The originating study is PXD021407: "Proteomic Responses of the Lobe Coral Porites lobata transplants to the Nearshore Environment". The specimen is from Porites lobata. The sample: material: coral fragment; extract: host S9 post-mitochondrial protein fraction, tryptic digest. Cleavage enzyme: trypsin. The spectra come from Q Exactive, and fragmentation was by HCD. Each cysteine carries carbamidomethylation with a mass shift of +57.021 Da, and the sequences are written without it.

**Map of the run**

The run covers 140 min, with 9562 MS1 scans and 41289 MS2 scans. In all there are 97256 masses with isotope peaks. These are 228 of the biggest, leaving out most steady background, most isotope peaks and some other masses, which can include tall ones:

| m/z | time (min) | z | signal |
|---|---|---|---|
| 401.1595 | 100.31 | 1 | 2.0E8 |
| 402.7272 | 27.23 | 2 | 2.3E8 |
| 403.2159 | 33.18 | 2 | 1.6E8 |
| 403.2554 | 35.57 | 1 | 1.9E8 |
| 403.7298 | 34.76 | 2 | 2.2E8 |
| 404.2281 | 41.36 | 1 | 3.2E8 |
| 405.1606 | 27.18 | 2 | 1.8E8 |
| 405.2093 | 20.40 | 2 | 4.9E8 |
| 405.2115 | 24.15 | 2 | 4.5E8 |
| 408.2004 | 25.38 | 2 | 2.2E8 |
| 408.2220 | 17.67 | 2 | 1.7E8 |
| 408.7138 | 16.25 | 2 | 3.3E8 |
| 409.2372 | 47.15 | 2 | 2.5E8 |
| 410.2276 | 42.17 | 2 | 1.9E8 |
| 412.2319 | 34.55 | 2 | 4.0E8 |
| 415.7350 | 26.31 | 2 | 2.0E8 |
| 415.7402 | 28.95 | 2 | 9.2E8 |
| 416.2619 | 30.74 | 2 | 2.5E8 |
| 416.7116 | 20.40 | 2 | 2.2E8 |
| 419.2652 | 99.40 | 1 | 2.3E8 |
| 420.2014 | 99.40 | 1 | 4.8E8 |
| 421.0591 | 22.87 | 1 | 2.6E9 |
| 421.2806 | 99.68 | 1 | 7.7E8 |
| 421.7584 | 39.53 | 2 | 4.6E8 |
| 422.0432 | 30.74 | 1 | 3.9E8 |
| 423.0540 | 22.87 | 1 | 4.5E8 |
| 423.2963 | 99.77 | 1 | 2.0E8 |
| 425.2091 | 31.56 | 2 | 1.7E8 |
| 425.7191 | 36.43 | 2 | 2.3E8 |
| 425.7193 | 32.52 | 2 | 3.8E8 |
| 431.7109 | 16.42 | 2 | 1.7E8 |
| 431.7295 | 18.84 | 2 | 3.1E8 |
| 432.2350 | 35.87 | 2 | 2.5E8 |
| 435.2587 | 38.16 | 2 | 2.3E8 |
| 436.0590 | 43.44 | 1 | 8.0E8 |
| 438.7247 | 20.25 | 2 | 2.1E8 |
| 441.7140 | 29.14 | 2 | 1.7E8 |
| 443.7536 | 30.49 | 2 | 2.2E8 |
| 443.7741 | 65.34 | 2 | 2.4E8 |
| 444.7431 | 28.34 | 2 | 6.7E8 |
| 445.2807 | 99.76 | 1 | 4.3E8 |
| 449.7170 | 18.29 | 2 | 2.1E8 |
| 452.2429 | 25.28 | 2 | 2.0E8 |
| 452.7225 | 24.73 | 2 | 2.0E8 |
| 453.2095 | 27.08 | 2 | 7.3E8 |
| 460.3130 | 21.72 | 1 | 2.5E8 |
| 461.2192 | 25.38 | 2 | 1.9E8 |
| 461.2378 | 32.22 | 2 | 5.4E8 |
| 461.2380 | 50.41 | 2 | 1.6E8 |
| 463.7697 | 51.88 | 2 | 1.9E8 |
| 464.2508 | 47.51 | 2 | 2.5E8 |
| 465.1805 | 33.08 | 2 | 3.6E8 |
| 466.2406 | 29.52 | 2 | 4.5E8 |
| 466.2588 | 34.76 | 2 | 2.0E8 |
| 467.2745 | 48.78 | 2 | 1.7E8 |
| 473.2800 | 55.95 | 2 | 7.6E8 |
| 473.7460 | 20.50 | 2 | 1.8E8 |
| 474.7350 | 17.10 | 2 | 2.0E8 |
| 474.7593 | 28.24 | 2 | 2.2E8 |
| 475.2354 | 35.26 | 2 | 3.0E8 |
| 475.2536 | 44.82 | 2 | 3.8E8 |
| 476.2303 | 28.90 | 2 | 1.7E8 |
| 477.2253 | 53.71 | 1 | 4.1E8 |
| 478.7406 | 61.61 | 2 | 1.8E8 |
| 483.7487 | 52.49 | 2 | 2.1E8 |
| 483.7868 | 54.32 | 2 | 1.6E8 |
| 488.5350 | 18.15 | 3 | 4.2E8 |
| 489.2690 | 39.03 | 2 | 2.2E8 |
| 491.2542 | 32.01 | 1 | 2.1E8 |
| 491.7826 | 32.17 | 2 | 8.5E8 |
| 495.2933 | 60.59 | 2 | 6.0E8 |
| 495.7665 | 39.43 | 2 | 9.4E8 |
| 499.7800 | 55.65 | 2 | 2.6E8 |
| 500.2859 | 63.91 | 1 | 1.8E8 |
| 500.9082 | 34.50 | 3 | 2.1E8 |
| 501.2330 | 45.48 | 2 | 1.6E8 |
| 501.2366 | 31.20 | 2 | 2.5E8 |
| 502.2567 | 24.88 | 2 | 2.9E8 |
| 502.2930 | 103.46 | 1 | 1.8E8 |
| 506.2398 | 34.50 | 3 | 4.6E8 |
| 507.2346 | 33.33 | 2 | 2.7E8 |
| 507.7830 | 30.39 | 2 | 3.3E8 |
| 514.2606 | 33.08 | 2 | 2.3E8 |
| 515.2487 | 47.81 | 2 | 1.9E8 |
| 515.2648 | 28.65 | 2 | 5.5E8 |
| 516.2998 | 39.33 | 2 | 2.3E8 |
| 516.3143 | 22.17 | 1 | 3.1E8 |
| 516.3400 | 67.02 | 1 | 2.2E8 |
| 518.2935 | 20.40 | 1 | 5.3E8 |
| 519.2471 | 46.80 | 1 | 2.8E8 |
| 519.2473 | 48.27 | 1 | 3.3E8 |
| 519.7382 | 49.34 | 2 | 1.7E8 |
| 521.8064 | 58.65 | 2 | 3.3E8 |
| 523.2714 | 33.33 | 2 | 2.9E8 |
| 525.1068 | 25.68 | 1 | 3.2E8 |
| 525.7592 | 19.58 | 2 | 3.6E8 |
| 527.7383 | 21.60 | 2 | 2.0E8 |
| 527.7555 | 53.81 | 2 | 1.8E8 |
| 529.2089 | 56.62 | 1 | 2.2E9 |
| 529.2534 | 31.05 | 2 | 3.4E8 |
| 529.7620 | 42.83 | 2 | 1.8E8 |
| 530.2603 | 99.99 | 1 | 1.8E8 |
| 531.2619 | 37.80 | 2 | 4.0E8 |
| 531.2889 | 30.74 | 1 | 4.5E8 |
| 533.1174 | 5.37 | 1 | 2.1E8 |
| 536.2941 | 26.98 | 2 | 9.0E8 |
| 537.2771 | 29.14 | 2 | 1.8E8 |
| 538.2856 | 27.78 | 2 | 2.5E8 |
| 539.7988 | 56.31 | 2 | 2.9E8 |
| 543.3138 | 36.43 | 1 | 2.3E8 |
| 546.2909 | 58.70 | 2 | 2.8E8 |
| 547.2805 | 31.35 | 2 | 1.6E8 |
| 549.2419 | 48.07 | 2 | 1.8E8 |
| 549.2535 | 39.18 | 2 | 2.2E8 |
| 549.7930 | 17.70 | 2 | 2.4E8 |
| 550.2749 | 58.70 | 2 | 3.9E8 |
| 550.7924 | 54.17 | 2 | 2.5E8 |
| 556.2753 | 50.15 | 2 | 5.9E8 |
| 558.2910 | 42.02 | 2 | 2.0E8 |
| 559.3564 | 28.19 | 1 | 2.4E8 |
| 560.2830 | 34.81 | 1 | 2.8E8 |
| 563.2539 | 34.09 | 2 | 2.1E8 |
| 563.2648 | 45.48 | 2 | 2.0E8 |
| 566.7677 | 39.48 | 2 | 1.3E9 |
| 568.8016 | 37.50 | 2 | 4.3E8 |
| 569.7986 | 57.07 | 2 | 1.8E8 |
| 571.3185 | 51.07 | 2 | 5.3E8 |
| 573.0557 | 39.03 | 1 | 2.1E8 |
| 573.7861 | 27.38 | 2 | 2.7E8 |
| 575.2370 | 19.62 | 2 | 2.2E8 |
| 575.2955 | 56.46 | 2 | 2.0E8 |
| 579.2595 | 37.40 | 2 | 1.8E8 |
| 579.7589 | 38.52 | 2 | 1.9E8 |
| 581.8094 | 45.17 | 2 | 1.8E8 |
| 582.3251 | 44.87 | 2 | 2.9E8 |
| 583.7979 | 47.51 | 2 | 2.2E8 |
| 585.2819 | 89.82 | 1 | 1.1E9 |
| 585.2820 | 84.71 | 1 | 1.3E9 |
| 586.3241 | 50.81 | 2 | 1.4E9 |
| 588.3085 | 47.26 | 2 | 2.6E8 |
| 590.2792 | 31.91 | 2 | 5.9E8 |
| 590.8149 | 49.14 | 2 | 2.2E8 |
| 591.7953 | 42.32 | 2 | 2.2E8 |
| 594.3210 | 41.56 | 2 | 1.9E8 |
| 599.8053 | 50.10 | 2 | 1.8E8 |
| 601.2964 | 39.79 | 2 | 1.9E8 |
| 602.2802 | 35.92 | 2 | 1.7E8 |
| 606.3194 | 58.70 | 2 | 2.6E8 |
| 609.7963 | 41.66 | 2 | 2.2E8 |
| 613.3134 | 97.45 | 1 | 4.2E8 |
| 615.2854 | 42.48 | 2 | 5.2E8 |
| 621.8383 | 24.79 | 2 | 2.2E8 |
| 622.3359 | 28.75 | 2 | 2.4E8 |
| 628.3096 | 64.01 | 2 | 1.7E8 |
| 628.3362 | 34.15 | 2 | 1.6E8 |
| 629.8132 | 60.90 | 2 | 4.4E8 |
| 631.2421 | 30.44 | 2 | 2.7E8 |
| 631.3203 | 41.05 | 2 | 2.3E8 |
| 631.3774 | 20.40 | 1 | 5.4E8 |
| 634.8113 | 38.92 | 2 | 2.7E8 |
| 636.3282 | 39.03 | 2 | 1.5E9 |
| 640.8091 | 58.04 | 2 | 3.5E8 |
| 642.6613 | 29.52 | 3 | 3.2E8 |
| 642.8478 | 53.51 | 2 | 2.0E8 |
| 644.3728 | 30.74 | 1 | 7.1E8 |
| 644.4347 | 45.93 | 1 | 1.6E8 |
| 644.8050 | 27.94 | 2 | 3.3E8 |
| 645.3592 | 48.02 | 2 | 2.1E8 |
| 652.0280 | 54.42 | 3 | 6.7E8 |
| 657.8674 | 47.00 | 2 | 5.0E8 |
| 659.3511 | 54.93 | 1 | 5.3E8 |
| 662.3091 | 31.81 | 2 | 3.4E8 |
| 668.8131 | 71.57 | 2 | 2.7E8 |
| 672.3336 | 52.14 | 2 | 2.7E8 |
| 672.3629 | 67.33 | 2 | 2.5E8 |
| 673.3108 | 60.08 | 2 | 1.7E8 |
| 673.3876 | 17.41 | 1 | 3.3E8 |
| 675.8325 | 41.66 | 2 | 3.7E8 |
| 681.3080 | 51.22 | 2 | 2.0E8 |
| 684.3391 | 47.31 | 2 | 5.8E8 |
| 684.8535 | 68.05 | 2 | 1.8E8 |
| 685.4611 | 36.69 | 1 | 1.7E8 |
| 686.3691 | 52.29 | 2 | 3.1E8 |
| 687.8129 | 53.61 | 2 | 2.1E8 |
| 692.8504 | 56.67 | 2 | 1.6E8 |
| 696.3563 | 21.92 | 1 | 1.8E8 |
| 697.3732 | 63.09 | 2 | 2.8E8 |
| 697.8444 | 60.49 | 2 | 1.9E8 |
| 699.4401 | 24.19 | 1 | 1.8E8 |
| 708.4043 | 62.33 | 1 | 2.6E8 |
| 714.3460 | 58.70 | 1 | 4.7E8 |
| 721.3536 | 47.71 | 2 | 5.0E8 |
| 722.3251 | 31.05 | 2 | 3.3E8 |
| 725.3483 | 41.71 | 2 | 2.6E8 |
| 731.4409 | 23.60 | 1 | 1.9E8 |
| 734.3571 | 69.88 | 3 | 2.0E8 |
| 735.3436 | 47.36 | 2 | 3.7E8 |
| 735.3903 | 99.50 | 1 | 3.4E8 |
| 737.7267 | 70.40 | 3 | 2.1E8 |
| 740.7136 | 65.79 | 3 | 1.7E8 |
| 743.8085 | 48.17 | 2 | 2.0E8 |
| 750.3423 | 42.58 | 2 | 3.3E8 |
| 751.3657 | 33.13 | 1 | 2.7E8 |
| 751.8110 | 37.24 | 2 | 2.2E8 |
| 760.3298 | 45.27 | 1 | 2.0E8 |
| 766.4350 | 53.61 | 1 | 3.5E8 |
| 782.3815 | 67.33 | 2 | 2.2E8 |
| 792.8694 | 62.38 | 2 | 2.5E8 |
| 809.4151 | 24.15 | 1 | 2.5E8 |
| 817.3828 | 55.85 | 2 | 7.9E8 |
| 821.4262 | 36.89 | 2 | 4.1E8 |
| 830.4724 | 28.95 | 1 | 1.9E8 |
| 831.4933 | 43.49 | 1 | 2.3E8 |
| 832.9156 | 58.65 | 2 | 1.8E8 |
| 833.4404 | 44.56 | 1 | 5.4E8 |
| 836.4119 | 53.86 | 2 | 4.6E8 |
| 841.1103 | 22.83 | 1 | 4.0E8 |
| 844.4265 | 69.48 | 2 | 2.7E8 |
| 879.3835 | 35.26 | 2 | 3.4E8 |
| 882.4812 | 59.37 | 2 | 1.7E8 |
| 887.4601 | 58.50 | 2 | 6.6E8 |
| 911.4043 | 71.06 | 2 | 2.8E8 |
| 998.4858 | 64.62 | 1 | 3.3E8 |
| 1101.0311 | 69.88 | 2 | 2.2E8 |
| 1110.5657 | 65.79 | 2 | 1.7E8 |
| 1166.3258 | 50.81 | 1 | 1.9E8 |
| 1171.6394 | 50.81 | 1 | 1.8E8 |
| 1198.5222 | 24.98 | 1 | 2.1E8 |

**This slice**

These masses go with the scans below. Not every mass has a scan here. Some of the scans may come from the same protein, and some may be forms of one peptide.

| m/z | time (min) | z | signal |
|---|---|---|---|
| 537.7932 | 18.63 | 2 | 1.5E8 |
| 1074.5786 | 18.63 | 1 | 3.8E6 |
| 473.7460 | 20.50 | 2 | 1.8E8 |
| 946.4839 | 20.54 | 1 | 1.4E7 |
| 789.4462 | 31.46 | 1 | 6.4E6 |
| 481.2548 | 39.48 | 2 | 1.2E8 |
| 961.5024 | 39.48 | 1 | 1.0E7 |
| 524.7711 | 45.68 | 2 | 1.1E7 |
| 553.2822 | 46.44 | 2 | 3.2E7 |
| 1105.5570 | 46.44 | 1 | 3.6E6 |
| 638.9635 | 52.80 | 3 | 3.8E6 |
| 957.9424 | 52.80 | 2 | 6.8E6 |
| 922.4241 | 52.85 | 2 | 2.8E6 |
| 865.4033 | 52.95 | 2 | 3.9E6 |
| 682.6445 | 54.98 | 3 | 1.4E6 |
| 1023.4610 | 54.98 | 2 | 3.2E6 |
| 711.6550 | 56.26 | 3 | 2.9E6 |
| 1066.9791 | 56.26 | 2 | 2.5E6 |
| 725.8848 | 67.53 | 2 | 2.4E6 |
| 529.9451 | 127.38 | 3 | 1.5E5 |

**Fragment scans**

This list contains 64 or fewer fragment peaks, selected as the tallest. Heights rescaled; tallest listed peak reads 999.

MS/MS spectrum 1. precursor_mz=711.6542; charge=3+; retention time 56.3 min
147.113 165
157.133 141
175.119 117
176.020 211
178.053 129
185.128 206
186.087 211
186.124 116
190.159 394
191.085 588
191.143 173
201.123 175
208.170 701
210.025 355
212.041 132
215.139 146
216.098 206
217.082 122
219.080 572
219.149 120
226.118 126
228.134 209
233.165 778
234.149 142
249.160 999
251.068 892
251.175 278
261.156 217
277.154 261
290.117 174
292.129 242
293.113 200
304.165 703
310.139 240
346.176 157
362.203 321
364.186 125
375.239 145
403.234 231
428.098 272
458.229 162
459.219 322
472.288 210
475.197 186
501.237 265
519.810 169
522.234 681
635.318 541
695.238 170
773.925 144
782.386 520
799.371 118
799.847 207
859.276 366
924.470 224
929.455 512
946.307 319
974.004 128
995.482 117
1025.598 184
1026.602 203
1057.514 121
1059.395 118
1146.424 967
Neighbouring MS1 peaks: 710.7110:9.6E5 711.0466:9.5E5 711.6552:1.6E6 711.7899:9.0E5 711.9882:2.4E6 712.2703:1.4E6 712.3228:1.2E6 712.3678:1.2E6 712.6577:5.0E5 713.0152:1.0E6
Assignments: 147.11 is y1 +K; 261.16 is y2 +N; 362.20 is y3 +T; 522.23 is y4 +C; 635.32 is y5 +L; 782.39 is y6 +F; 929.46 is y7 +F; 1057.51 is y8 +Q; 219.08 is b2 +SM; 290.12 is b3 +A; 475.20 is b5 +NA; 191.09 is a2
Peptide call: SMANAGANTNGSQFFLCTNK (firm)

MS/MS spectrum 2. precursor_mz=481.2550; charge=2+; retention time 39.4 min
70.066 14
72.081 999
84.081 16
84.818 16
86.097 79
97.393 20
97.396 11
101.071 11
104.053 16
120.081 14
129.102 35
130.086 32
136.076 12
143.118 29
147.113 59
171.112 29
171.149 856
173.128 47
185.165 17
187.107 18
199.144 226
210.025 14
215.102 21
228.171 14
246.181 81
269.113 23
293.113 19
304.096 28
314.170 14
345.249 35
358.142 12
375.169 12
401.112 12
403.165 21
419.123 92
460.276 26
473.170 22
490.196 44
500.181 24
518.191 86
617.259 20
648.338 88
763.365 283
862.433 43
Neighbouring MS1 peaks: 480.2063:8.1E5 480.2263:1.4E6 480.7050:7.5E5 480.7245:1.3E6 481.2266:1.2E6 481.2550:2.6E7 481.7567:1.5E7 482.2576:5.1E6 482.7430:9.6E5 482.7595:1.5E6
Assignments: 147.11 is y1 +K; 246.18 is y2 +V; 345.25 is y3 +V; 460.28 is y4 +D; 648.34 is y6 +GM; 763.37 is y7 +D; 862.43 is y8 +V; 199.14 is b2 +VV; 314.17 is b3 +D; 617.26 is b6 +GMD; 129.10 is y1-18; 130.09 is y1-17; 228.17 is y2-18; 171.15 is a2; 187.11 is int VD-28; 215.10 is int VD; 304.10 is int DGM; 403.17 is int VDGM; 419.12 is int DGMD; 72.08 is V immonium; 84.08 is K-17 immonium; 104.05 is M immonium
Peptide call: VVDGMDVVK (firm)

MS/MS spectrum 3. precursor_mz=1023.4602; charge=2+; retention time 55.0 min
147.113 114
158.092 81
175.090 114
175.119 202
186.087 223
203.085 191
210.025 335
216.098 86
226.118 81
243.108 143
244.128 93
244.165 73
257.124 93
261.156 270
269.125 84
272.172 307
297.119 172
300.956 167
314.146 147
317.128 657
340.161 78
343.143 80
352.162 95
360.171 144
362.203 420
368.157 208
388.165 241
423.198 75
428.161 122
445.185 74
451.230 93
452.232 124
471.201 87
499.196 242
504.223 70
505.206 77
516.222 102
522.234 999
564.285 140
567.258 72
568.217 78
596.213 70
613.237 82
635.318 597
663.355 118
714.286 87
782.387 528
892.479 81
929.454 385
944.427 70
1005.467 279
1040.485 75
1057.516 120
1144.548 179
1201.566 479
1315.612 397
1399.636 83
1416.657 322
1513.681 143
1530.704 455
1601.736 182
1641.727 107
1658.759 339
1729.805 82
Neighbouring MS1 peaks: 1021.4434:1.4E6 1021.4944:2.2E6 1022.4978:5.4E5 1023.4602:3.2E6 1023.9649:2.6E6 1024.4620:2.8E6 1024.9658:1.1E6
Relative to scan 1, this peptide measures about 87.03 Da lighter. Shared peaks include that scan's y1, y2, y3, y4, y5, y6, y7 and y8. Shifted by that mass: scan 1's b3 to 203.09 (b2 here), b5 to 388.17 (b4 here).
Assignments: 147.11 is y1 +K; 261.16 is y2 +N; 362.20 is y3 +T; 522.23 is y4 +C; 635.32 is y5 +L; 782.39 is y6 +F; 929.45 is y7 +F; 1057.52 is y8 +Q; 1144.55 is y9 +S; 1201.57 is y10 +G; 1315.61 is y11 +N; 1416.66 is y12 +T; 1530.70 is y13 +N; 1601.74 is y14 +A; 1658.76 is y15 +G; 1729.81 is y16 +A; 203.09 is b2 +MA; 317.13 is b3 +N; 388.17 is b4 +A; 445.19 is b5 +G; 516.22 is b6 +A; 244.13 is y2-17; 504.22 is y4-18; 505.21 is y4-17; 1040.49 is y8-17; 1399.64 is y12-17; 1513.68 is y13-17; 1641.73 is y15-17; 428.16 is b5-17; 499.20 is b6-17; 613.24 is b7-17; 714.29 is b8-17; 175.09 is a2; 360.17 is a4; 158.09 is int AN-28; 186.09 is int AN; 216.10 is int NT; 243.11 is int NAG; 257.12 is int ANA; 314.15 is int ANAG
Peptide call: MANAGANTNGSQFFLCTNK (firm)

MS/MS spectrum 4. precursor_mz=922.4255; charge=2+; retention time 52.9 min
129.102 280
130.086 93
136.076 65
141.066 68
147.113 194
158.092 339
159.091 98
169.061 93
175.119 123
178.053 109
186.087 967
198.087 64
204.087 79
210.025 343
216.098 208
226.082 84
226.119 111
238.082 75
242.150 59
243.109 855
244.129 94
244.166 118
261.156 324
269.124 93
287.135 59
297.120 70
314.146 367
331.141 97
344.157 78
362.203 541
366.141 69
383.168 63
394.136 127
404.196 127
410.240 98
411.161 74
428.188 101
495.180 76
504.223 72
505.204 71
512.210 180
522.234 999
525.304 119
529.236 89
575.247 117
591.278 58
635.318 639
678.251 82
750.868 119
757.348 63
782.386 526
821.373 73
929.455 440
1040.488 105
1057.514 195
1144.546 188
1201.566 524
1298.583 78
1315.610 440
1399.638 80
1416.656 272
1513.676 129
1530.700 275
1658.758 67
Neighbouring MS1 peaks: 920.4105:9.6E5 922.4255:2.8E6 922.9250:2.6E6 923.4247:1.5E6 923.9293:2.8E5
Against scan 3, the neutral mass is about 202.07 Da lighter. Recurring here: scan 3's y7, y8, y9, y10, y11, y12, y13 and y15. Moved by the same mass: that scan's b5 to 243.11 (b3 here), b6 to 314.15 (b4 here).
Assignments: 147.11 is y1 +K; 261.16 is y2 +N; 362.20 is y3 +T; 522.23 is y4 +C; 635.32 is y5 +L; 782.39 is y6 +F; 929.46 is y7 +F; 1057.51 is y8 +Q; 1144.55 is y9 +S; 1201.57 is y10 +G; 1315.61 is y11 +N; 1416.66 is y12 +T; 1530.70 is y13 +N; 1658.76 is y15 +GA; 186.09 is b2 +NA; 243.11 is b3 +G; 314.15 is b4 +A; 428.19 is b5 +N; 529.24 is b6 +T; 129.10 is y1-18; 130.09 is y1-17; 244.13 is y2-17; 504.22 is y4-18; 505.20 is y4-17; 1040.49 is y8-17; 1298.58 is y11-17; 1399.64 is y12-17; 1513.68 is y13-17; 821.37 is y15-17(2+); 169.06 is b2-17; 226.08 is b3-17; 297.12 is b4-17; 411.16 is b5-17; 512.21 is b6-17; 158.09 is a2; 198.09 is int NT-18; 216.10 is int NT; 269.12 is int ANT-18; 287.14 is int ANT; 344.16 is int GANT
Peptide call: NAGANTNGSQFFLCTNK (firm)

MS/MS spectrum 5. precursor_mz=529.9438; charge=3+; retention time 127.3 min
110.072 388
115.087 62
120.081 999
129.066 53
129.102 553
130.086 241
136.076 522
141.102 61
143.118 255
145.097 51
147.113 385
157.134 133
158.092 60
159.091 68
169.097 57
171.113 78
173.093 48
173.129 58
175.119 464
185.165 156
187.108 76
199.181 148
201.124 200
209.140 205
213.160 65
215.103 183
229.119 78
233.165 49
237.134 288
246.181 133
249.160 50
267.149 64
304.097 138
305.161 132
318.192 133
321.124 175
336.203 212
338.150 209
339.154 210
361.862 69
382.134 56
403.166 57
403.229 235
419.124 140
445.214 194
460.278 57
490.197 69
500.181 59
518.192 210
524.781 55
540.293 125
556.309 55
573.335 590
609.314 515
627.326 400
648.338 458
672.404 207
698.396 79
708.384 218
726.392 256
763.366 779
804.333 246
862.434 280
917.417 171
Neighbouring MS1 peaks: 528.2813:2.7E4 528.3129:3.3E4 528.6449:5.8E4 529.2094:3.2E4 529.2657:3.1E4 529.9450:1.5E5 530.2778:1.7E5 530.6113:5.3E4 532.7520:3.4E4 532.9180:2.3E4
Compared with scan 2, this peptide measures about 626.31 Da heavier. Recurring here: that scan's y1, y2, y4, y6, y7 and y8.
Assignments: 147.11 is y1 +K; 246.18 is y2 +V; 173.13 is y3(2+) +V; 460.28 is y4 +D; 648.34 is y6 +GM; 763.37 is y7 +D; 862.43 is y8 +V; 237.13 is b2 +HV; 336.20 is b3 +V; 540.29 is b5 +FG; 627.33 is b6 +S; 726.39 is b7 +V; 129.10 is y1-18; 130.09 is y1-17; 318.19 is b3-18; 609.31 is b6-18; 305.16 is b6-18(2+); 708.38 is b7-18; 209.14 is a2; 698.40 is a7; 169.10 is int SV-18; 187.11 is int SV; 215.10 is int VD; 304.10 is int DGM; 403.17 is int VDGM; 419.12 is int DGMD; 445.21 is int MDVV; 110.07 is H immonium; 120.08 is F immonium
Peptide call: HVVFGSVVDGMDVVK (firm)

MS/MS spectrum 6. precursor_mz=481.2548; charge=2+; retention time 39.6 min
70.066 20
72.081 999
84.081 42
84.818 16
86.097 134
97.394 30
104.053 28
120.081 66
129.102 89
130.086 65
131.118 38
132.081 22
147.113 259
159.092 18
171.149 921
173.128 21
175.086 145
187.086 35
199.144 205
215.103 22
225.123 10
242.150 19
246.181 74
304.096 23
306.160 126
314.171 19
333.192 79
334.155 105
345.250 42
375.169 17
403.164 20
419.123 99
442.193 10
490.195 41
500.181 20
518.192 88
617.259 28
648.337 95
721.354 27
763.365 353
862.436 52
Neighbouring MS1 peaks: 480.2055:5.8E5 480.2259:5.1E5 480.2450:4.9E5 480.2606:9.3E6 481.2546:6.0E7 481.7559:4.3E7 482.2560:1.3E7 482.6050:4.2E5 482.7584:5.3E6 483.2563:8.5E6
The same precursor as scan 2 and at about the same time. Shared peaks include that scan's b3, b6, y1, y2, y3, y6, y7 and y8.
Assignments: 147.11 is y1 +K; 246.18 is y2 +V; 345.25 is y3 +V; 648.34 is y6 +GMD; 763.37 is y7 +D; 862.44 is y8 +V; 199.14 is b2 +VV; 314.17 is b3 +D; 617.26 is b6 +GMD; 129.10 is y1-18; 130.09 is y1-17; 171.15 is a2; 215.10 is int VD; 304.10 is int DGM; 403.16 is int VDGM; 419.12 is int DGMD; 72.08 is V immonium; 84.08 is K-17 immonium; 104.05 is M immonium
Peptide call: VVDGMDVVK (firm)

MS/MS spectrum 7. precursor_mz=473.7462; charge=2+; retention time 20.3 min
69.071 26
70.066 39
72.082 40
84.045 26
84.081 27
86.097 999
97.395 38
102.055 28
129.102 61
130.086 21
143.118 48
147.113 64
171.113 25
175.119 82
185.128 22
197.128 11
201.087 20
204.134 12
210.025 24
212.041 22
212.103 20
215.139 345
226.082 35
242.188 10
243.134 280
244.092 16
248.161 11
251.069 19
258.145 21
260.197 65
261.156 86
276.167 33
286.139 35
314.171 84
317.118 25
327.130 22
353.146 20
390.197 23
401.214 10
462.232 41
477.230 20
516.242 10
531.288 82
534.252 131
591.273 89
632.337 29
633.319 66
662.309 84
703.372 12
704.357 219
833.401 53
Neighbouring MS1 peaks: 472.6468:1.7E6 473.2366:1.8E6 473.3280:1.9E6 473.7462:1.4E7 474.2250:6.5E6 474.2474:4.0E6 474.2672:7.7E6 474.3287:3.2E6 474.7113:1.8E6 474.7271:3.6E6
Assignments: 147.11 is y1 +K; 204.13 is y2 +G; 261.16 is y3 +G; 390.20 is y4 +E; 477.23 is y5 +S; 534.25 is y6 +G; 633.32 is y7 +V; 704.36 is y8 +A; 833.40 is y9 +E; 243.13 is b2 +IE; 314.17 is b3 +A; 129.10 is y1-18; 130.09 is y1-17; 516.24 is y6-18; 215.14 is a2; 143.12 is int AV-28; 171.11 is int AV; 201.09 is int EA; 226.08 is int EGG-18; 244.09 is int EGG; 72.08 is V immonium; 84.05 is E-18 immonium; 84.08 is K-17 immonium; 86.10 is L/I immonium; 102.06 is E immonium
Peptide call: IEAVGSEGGK (firm)

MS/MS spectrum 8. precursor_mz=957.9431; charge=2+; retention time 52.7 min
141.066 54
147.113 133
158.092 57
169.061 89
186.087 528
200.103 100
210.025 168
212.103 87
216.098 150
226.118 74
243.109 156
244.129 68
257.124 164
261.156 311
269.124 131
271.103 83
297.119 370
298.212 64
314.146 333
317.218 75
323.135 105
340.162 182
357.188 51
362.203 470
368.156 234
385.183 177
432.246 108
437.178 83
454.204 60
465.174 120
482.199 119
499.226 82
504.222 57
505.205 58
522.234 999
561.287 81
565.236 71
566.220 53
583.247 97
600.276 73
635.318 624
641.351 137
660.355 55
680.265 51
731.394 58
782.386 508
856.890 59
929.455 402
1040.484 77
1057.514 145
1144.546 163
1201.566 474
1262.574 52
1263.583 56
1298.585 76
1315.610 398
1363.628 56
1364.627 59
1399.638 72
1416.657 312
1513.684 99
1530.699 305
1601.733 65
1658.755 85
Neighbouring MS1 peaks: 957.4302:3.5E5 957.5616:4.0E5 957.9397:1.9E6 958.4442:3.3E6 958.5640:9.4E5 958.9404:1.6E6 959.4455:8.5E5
Relative to scan 4, this peptide measures about 71.04 Da heavier. The peaks in common include that scan's y7, y8, y9, y10, y11, y12, y13 and y15. Shifted by that mass: that scan's b2 to 257.12 (b3 here), b3 to 314.15 (b4 here), b4 to 385.18 (b5 here), b5 to 499.23 (b6 here), b6 to 600.28 (b7 here).
Assignments: 147.11 is y1 +K; 261.16 is y2 +N; 362.20 is y3 +T; 522.23 is y4 +C; 635.32 is y5 +L; 782.39 is y6 +F; 929.46 is y7 +F; 1057.51 is y8 +Q; 1144.55 is y9 +S; 1201.57 is y10 +G; 1315.61 is y11 +N; 1416.66 is y12 +T; 1530.70 is y13 +N; 1601.73 is y14 +A; 1658.76 is y15 +G; 186.09 is b2 +AN; 257.12 is b3 +A; 314.15 is b4 +G; 385.18 is b5 +A; 499.23 is b6 +N; 600.28 is b7 +T; 244.13 is y2-17; 504.22 is y4-18; 505.21 is y4-17; 1040.48 is y8-17; 1298.59 is y11-17; 1399.64 is y12-17; 1513.68 is y13-17; 856.89 is y16-17(2+); 169.06 is b2-17; 297.12 is b4-17; 368.16 is b5-17; 482.20 is b6-17; 583.25 is b7-17; 158.09 is a2; 357.19 is a5; 200.10 is int AGA; 216.10 is int NT; 243.11 is int NAG
Peptide call: ANAGANTNGSQFFLCTNK (firm)

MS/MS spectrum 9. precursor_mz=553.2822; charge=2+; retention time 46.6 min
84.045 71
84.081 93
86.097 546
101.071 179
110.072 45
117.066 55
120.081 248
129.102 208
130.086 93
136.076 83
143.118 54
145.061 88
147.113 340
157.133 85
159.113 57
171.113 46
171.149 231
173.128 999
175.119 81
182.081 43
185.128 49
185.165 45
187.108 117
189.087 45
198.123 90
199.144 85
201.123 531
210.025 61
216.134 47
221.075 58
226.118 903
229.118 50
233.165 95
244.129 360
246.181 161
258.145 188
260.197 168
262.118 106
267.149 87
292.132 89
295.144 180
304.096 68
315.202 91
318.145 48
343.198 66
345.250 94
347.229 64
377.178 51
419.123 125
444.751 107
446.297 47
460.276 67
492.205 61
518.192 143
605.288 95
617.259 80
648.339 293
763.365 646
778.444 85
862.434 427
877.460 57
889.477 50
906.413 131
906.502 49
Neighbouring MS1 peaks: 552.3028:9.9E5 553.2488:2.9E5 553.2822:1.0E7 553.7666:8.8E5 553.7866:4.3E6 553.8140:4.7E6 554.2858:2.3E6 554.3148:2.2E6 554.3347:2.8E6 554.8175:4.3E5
Compared with scan 2, this peptide measures about 144.05 Da heavier. Recurring here: scan 2's y1, y2, y3, y4, y6, y7 and y8. Moved by the same mass: scan 2's b2 to 343.20 (b4 here).
Assignments: 147.11 is y1 +K; 246.18 is y2 +V; 345.25 is y3 +V; 460.28 is y4 +D; 648.34 is y6 +GM; 763.37 is y7 +D; 862.43 is y8 +V; 145.06 is b2 +GS; 244.13 is b3 +V; 343.20 is b4 +V; 129.10 is y1-18; 130.09 is y1-17; 226.12 is b3-18; 117.07 is a2; 216.13 is a3; 315.20 is a4; 304.10 is int DGM; 419.12 is int DGMD; 84.08 is K-17 immonium
Peptide call: GSVVDGMDVVK (firm)

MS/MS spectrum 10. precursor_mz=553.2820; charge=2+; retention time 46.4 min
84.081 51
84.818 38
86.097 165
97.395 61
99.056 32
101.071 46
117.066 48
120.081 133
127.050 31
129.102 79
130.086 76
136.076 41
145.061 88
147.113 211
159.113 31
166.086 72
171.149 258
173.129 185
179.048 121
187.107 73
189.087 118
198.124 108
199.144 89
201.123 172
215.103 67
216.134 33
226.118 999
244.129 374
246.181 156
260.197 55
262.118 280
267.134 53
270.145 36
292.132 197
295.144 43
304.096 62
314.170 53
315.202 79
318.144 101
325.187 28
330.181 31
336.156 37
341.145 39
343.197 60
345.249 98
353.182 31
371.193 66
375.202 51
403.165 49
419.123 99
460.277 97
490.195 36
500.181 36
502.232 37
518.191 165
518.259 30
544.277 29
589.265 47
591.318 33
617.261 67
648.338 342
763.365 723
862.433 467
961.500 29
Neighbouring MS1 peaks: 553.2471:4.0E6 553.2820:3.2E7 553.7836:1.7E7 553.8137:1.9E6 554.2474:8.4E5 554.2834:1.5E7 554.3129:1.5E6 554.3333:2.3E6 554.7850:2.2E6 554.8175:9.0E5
The same precursor as scan 9 and at about the same time. Shared peaks include that scan's b4, y1, y2, y3, y4, y6, y7 and y8.
Assignments: 147.11 is y1 +K; 246.18 is y2 +V; 345.25 is y3 +V; 460.28 is y4 +D; 591.32 is y5 +M; 648.34 is y6 +G; 763.37 is y7 +D; 862.43 is y8 +V; 961.50 is y9 +V; 145.06 is b2 +GS; 244.13 is b3 +V; 343.20 is b4 +V; 129.10 is y1-18; 130.09 is y1-17; 127.05 is b2-18; 226.12 is b3-18; 325.19 is b4-18; 117.07 is a2; 216.13 is a3; 315.20 is a4; 544.28 is precursor-18(2+); 159.11 is int SV-28; 171.15 is int VV-28; 187.11 is int SV; 199.14 is int VV; 215.10 is int VD; 304.10 is int DGM; 314.17 is int VVD; 371.19 is int VVDG; 403.17 is int VDGM; 419.12 is int DGMD; 84.08 is K-17 immonium
Peptide call: GSVVDGMDVVK (firm)

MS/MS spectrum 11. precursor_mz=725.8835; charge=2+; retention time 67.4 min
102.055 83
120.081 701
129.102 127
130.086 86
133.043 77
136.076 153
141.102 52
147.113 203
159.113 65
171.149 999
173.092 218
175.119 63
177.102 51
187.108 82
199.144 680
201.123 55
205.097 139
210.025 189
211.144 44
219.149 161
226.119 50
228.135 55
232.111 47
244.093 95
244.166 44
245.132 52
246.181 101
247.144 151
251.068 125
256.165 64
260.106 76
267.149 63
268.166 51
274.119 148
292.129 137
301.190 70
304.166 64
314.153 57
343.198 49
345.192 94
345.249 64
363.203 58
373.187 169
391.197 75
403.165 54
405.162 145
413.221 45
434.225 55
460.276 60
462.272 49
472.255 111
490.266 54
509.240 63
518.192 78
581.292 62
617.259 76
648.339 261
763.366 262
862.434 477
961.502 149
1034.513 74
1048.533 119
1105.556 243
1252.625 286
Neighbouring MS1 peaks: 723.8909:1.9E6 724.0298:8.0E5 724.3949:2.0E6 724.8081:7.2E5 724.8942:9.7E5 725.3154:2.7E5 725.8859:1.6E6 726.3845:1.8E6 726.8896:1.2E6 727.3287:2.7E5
Compared with scan 5, this peptide measures about 137.06 Da lighter. The peaks in common include scan 5's y1, y2, y4, y6, y7 and y8. Shifted by that mass: that scan's b3 to 199.14 (b2 here), b6 to 490.27 (b5 here).
Assignments: 147.11 is y1 +K; 246.18 is y2 +V; 345.25 is y3 +V; 460.28 is y4 +D; 648.34 is y6 +GM; 763.37 is y7 +D; 862.43 is y8 +V; 961.50 is y9 +V; 1048.53 is y10 +S; 1105.56 is y11 +G; 1252.63 is y12 +F; 199.14 is b2 +VV; 490.27 is b5 +FGS; 129.10 is y1-18; 130.09 is y1-17; 472.26 is b5-18; 171.15 is a2; 462.27 is a5; 159.11 is int SV-28; 177.10 is int FG-28; 187.11 is int SV; 205.10 is int FG; 219.15 is int VF-28; 247.14 is int VF; 274.12 is int FGS-18; 292.13 is int FGS; 304.17 is int VFG; 343.20 is int GSVV; 391.20 is int VFGS; 403.17 is int VDGM; 120.08 is F immonium
Peptide call: VVFGSVVDGMDVVK (firm)

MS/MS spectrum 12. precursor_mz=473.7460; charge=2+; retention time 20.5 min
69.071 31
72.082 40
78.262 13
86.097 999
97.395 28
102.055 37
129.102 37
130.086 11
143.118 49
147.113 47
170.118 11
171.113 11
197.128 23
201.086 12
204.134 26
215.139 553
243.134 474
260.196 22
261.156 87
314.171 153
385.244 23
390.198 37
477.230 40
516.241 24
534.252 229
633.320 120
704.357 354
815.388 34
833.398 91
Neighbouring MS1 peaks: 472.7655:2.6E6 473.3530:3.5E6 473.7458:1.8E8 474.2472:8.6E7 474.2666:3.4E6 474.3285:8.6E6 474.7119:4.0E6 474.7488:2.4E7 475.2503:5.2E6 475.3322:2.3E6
The same precursor as scan 7 and at about the same time. Recurring here: scan 7's y2, y3, y4, y5, y6, y7, y8 and y9.
Assignments: 147.11 is y1 +K; 204.13 is y2 +G; 261.16 is y3 +G; 390.20 is y4 +E; 477.23 is y5 +S; 534.25 is y6 +G; 633.32 is y7 +V; 704.36 is y8 +A; 833.40 is y9 +E; 243.13 is b2 +IE; 314.17 is b3 +A; 129.10 is y1-18; 130.09 is y1-17; 516.24 is y6-18; 815.39 is y9-18; 215.14 is a2; 143.12 is int AV-28; 171.11 is int AV; 201.09 is int EA; 72.08 is V immonium; 86.10 is L/I immonium; 102.06 is E immonium
Peptide call: IEAVGSEGGK (firm)

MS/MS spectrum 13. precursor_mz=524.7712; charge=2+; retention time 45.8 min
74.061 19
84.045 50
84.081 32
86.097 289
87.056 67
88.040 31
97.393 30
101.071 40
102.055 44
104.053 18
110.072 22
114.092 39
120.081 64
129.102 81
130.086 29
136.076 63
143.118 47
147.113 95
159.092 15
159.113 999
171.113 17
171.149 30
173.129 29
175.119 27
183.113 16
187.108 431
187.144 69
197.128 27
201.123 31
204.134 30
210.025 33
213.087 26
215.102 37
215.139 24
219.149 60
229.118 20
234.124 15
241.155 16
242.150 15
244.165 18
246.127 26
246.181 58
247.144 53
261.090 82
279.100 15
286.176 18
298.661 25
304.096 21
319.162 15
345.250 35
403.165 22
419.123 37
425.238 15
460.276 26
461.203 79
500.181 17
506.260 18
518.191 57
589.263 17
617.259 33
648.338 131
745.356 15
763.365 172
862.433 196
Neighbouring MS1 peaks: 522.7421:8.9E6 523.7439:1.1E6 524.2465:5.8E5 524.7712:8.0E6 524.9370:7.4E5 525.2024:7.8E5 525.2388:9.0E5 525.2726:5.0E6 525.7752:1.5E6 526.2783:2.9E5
Against scan 10, the neutral mass is about 57.02 Da lighter. Shared peaks include that scan's y1, y2, y3, y4, y6, y7 and y8. Moved by the same mass: that scan's b3 to 187.11 (b2 here), b4 to 286.18 (b3 here).
Assignments: 147.11 is y1 +K; 246.18 is y2 +V; 345.25 is y3 +V; 460.28 is y4 +D; 648.34 is y6 +GM; 763.37 is y7 +D; 862.43 is y8 +V; 187.11 is b2 +SV; 286.18 is b3 +V; 589.26 is b6 +DGM; 129.10 is y1-18; 130.09 is y1-17; 745.36 is y7-18; 159.11 is a2; 215.10 is int VD; 304.10 is int DGM; 403.17 is int VDGM; 419.12 is int DGMD; 84.08 is K-17 immonium; 88.04 is D immonium; 104.05 is M immonium
Peptide call: SVVDGMDVVK (firm)

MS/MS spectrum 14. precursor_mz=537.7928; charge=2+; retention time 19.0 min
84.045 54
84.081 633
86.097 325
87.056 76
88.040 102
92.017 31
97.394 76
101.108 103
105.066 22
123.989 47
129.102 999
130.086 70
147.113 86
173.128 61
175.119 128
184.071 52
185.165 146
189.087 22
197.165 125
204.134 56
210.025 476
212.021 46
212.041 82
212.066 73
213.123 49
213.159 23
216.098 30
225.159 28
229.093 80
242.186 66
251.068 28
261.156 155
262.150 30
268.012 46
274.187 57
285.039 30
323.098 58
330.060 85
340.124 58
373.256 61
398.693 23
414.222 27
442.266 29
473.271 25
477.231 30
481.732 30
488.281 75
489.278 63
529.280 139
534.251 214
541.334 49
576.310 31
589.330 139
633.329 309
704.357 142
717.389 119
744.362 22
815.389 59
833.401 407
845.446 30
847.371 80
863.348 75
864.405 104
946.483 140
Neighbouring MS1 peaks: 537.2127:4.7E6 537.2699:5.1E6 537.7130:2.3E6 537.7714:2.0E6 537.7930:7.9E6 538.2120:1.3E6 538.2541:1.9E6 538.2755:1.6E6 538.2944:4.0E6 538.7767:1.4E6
Compared with scan 7, this peptide measures about 128.09 Da heavier. Recurring here: scan 7's y1, y2, y3, y5, y6, y8 and y9. Moved by the same mass: scan 7's b3 to 442.27 (b4 here).
Assignments: 147.11 is y1 +K; 204.13 is y2 +G; 261.16 is y3 +G; 477.23 is y5 +SE; 534.25 is y6 +G; 704.36 is y8 +AV; 833.40 is y9 +E; 946.48 is y10 +I; 242.19 is b2 +KI; 442.27 is b4 +EA; 541.33 is b5 +V; 129.10 is y1-18; 130.09 is y1-17; 815.39 is y9-18; 225.16 is b2-17; 101.11 is a1; 529.28 is precursor-17(2+); 84.05 is E-18 immonium; 84.08 is K-17 immonium; 86.10 is L/I immonium
Peptide call: KIEAVGSEGGK (firm)

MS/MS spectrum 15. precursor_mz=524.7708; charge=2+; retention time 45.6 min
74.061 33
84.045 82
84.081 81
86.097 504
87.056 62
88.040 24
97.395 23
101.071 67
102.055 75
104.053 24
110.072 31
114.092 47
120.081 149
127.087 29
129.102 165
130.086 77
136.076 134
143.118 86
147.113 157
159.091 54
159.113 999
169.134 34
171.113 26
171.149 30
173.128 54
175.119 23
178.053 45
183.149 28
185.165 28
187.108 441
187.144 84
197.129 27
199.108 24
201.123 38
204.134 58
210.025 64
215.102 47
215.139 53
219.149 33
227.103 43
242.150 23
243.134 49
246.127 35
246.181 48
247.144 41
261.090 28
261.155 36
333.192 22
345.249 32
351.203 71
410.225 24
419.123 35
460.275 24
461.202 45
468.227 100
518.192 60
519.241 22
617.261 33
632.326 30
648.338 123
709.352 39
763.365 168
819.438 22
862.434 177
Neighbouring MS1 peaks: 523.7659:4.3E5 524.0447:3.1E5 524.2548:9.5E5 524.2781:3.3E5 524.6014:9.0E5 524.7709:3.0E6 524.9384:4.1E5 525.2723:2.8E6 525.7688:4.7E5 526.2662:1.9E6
The same precursor as scan 13 and at about the same time. Shared peaks include that scan's b2, y1, y2, y3, y4, y6, y7 and y8.
Assignments: 147.11 is y1 +K; 246.18 is y2 +V; 345.25 is y3 +V; 460.28 is y4 +D; 648.34 is y6 +GM; 763.37 is y7 +D; 862.43 is y8 +V; 187.11 is b2 +SV; 129.10 is y1-18; 130.09 is y1-17; 159.11 is a2; 215.10 is int VD; 419.12 is int DGMD; 84.08 is K-17 immonium; 88.04 is D immonium; 104.05 is M immonium
Peptide call: SVVDGMDVVK (firm)

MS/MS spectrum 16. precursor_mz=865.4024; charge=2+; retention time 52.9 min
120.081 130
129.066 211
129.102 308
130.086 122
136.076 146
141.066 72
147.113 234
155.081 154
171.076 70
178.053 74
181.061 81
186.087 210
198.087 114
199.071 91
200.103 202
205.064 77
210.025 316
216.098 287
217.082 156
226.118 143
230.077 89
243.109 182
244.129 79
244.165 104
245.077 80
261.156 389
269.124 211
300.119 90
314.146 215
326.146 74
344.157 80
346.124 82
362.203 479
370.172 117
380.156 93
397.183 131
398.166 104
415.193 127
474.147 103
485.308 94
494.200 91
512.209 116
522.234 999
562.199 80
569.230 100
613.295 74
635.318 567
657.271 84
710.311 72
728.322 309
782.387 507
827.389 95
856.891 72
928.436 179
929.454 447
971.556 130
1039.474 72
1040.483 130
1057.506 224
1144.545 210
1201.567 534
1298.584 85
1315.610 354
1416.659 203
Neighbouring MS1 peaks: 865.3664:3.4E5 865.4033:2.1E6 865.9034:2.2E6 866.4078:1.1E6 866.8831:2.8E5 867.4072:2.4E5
Compared with scan 4, this peptide measures about 114.05 Da lighter. Recurring here: that scan's y5, y6, y7, y8, y9, y10, y11 and y12. Shifted by that mass: that scan's b3 to 129.07 (b2 here), b4 to 200.10 (b3 here), b5 to 314.15 (b4 here), b6 to 415.19 (b5 here).
Assignments: 147.11 is y1 +K; 261.16 is y2 +N; 362.20 is y3 +T; 522.23 is y4 +C; 635.32 is y5 +L; 782.39 is y6 +F; 929.45 is y7 +F; 1057.51 is y8 +Q; 1144.55 is y9 +S; 1201.57 is y10 +G; 1315.61 is y11 +N; 1416.66 is y12 +T; 129.07 is b2 +AG; 200.10 is b3 +A; 314.15 is b4 +N; 415.19 is b5 +T; 129.10 is y1-18; 130.09 is y1-17; 244.13 is y2-17; 1040.48 is y8-17; 1298.58 is y11-17; 397.18 is b5-18; 398.17 is b5-17; 512.21 is b6-17; 569.23 is b7-17; 856.89 is precursor-17(2+); 186.09 is int AN; 198.09 is int NT-18; 216.10 is int NT; 243.11 is int GAN; 344.16 is int GANT; 120.08 is F immonium
Peptide call: AGANTNGSQFFLCTNK (firm)

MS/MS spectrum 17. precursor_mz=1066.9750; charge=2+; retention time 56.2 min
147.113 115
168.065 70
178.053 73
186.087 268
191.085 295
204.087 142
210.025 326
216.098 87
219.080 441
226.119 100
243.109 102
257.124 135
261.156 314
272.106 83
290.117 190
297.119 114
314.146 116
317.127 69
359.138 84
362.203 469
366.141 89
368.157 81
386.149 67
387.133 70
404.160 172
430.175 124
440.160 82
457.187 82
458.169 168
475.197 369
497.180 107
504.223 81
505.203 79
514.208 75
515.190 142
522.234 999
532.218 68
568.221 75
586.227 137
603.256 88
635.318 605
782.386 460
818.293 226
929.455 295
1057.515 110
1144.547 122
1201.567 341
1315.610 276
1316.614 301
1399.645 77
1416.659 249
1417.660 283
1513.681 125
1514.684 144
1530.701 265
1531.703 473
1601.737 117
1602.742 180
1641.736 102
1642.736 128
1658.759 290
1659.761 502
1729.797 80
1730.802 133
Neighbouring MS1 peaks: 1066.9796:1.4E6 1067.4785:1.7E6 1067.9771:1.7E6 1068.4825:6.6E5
The same neutral mass as scan 1, at another charge and at about the same time. The peaks in common include that scan's y1, y2, y3, y4, y5, y6, y7 and y8.
Assignments: 147.11 is y1 +K; 261.16 is y2 +N; 362.20 is y3 +T; 522.23 is y4 +C; 635.32 is y5 +L; 782.39 is y6 +F; 929.46 is y7 +F; 1057.52 is y8 +Q; 1144.55 is y9 +S; 1201.57 is y10 +G; 1315.61 is y11 +N; 1416.66 is y12 +T; 1530.70 is y13 +N; 1601.74 is y14 +A; 1658.76 is y15 +G; 1729.80 is y16 +A; 219.08 is b2 +SM; 290.12 is b3 +A; 404.16 is b4 +N; 475.20 is b5 +A; 532.22 is b6 +G; 603.26 is b7 +A; 504.22 is y4-18; 505.20 is y4-17; 1513.68 is y13-17; 1641.74 is y15-17; 272.11 is b3-18; 386.15 is b4-18; 387.13 is b4-17; 457.19 is b5-18; 458.17 is b5-17; 514.21 is b6-18; 515.19 is b6-17; 586.23 is b7-17; 191.09 is a2; 186.09 is int AN; 216.10 is int NT; 243.11 is int NAG; 257.12 is int ANA; 314.15 is int ANAG; 317.13 is int MAN; 1316.61 is y11 13C; 1417.66 is y12 13C; 1514.68 is y13-17 13C; 1531.70 is y13 13C; 1602.74 is y14 13C; 1642.74 is y15-17 13C; 1659.76 is y15 13C; 1730.80 is y16 13C
Peptide call: SMANAGANTNGSQFFLCTNK (firm)

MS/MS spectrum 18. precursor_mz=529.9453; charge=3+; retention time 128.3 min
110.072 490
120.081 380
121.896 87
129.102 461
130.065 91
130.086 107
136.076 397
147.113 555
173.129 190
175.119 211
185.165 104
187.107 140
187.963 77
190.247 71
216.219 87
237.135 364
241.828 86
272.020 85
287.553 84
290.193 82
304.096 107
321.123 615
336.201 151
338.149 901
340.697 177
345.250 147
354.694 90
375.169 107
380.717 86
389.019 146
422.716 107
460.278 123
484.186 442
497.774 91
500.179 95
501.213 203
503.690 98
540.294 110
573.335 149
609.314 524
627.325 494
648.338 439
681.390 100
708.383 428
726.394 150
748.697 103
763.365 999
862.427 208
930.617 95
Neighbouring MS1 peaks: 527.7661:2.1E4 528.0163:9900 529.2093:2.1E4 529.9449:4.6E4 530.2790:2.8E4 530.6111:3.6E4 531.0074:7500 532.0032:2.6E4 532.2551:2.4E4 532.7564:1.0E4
Same precursor as scan 5. Shared peaks include scan 5's b6, b7, y1, y3(2+), y4, y6, y7 and y8.
Assignments: 147.11 is y1 +K; 345.25 is y3 +VV; 173.13 is y3(2+); 460.28 is y4 +D; 648.34 is y6 +GM; 763.37 is y7 +D; 862.43 is y8 +V; 237.14 is b2 +HV; 336.20 is b3 +V; 540.29 is b5 +FG; 627.33 is b6 +S; 726.39 is b7 +V; 129.10 is y1-18; 130.09 is y1-17; 422.72 is y8-18(2+); 609.31 is b6-18; 708.38 is b7-18; 354.69 is b7-18(2+); 187.11 is int SV; 304.10 is int DGM; 110.07 is H immonium; 120.08 is F immonium
Peptide call: HVVFGSVVDGMDVVK (firm)

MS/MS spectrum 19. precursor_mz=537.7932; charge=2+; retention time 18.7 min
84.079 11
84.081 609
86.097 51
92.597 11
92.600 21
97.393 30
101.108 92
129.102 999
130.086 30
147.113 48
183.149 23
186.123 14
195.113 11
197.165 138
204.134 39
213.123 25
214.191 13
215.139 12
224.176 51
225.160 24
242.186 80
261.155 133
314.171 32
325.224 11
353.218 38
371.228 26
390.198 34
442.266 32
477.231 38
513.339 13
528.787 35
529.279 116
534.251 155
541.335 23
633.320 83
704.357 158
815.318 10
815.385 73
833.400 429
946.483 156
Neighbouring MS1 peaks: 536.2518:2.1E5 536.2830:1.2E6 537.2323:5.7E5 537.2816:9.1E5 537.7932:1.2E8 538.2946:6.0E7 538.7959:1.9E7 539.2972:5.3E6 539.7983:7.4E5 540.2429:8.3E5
Same precursor as scan 14 and at about the same time. Recurring here: scan 14's y1, y2, y3, y5, y6, y8, y9 and y10.
Assignments: 147.11 is y1 +K; 204.13 is y2 +G; 261.16 is y3 +G; 390.20 is y4 +E; 477.23 is y5 +S; 534.25 is y6 +G; 633.32 is y7 +V; 704.36 is y8 +A; 833.40 is y9 +E; 946.48 is y10 +I; 242.19 is b2 +KI; 371.23 is b3 +E; 442.27 is b4 +A; 541.34 is b5 +V; 129.10 is y1-18; 130.09 is y1-17; 186.12 is y2-18; 815.39 is y9-18; 224.18 is b2-18; 225.16 is b2-17; 353.22 is b3-18; 101.11 is a1; 214.19 is a2; 513.34 is a5; 528.79 is precursor-18(2+); 529.28 is precursor-17(2+); 314.17 is int IEA; 84.08 is K-17 immonium; 86.10 is L/I immonium
Peptide call: KIEAVGSEGGK (firm)

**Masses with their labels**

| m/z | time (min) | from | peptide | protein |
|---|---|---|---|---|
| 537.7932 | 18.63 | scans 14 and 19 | KIEAVGSEGGK | Peptidyl-prolyl cis-trans isomerase (A0ABN8NWU6) |
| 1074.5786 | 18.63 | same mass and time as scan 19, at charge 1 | KIEAVGSEGGK | Peptidyl-prolyl cis-trans isomerase (A0ABN8NWU6) |
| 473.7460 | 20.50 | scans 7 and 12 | IEAVGSEGGK | Peptidyl-prolyl cis-trans isomerase (A0ABN8NWU6) |
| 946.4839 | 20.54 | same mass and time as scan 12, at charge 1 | IEAVGSEGGK | Peptidyl-prolyl cis-trans isomerase (A0ABN8NWU6) |
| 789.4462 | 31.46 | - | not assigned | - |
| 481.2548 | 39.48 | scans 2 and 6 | VVDGMDVVK | Peptidyl-prolyl cis-trans isomerase (A0ABN8NWU6) |
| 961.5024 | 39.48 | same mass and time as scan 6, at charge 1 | VVDGMDVVK | Peptidyl-prolyl cis-trans isomerase (A0ABN8NWU6) |
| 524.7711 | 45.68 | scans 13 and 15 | SVVDGMDVVK | Peptidyl-prolyl cis-trans isomerase (A0ABN8NWU6) |
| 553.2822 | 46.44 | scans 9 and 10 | GSVVDGMDVVK | Peptidyl-prolyl cis-trans isomerase (A0ABN8NWU6) |
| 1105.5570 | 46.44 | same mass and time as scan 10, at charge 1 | GSVVDGMDVVK | Peptidyl-prolyl cis-trans isomerase (A0ABN8NWU6) |
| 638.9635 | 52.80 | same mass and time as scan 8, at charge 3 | ANAGANTNGSQFFLCTNK | Peptidyl-prolyl cis-trans isomerase (A0ABN8NWU6) |
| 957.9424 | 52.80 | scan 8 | ANAGANTNGSQFFLCTNK | Peptidyl-prolyl cis-trans isomerase (A0ABN8NWU6) |
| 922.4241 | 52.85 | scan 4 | NAGANTNGSQFFLCTNK | Peptidyl-prolyl cis-trans isomerase (A0ABN8NWU6) |
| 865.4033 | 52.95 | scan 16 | AGANTNGSQFFLCTNK | Peptidyl-prolyl cis-trans isomerase (A0ABN8NWU6) |
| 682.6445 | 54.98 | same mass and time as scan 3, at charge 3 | MANAGANTNGSQFFLCTNK | Peptidyl-prolyl cis-trans isomerase (A0ABN8NWU6) |
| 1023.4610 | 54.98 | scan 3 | MANAGANTNGSQFFLCTNK | Peptidyl-prolyl cis-trans isomerase (A0ABN8NWU6) |
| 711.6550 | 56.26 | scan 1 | SMANAGANTNGSQFFLCTNK | Peptidyl-prolyl cis-trans isomerase (A0ABN8NWU6) |
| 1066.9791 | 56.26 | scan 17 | SMANAGANTNGSQFFLCTNK | Peptidyl-prolyl cis-trans isomerase (A0ABN8NWU6) |
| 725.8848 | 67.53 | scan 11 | VVFGSVVDGMDVVK | Peptidyl-prolyl cis-trans isomerase (A0ABN8NWU6) |
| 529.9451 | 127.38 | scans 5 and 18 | HVVFGSVVDGMDVVK | Peptidyl-prolyl cis-trans isomerase (A0ABN8NWU6) |

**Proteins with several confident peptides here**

- Scans 1, 2, 3, 4, 5, 6, 7, 8, 9, 10, 11, 12, 13, 14, 15, 16, 17, 18 and 19: 12 peptides of Peptidyl-prolyl cis-trans isomerase (PLOB_00030013, A0ABN8NWU6). These scans cover residues 138-157 and 165-190 of its 203 residues.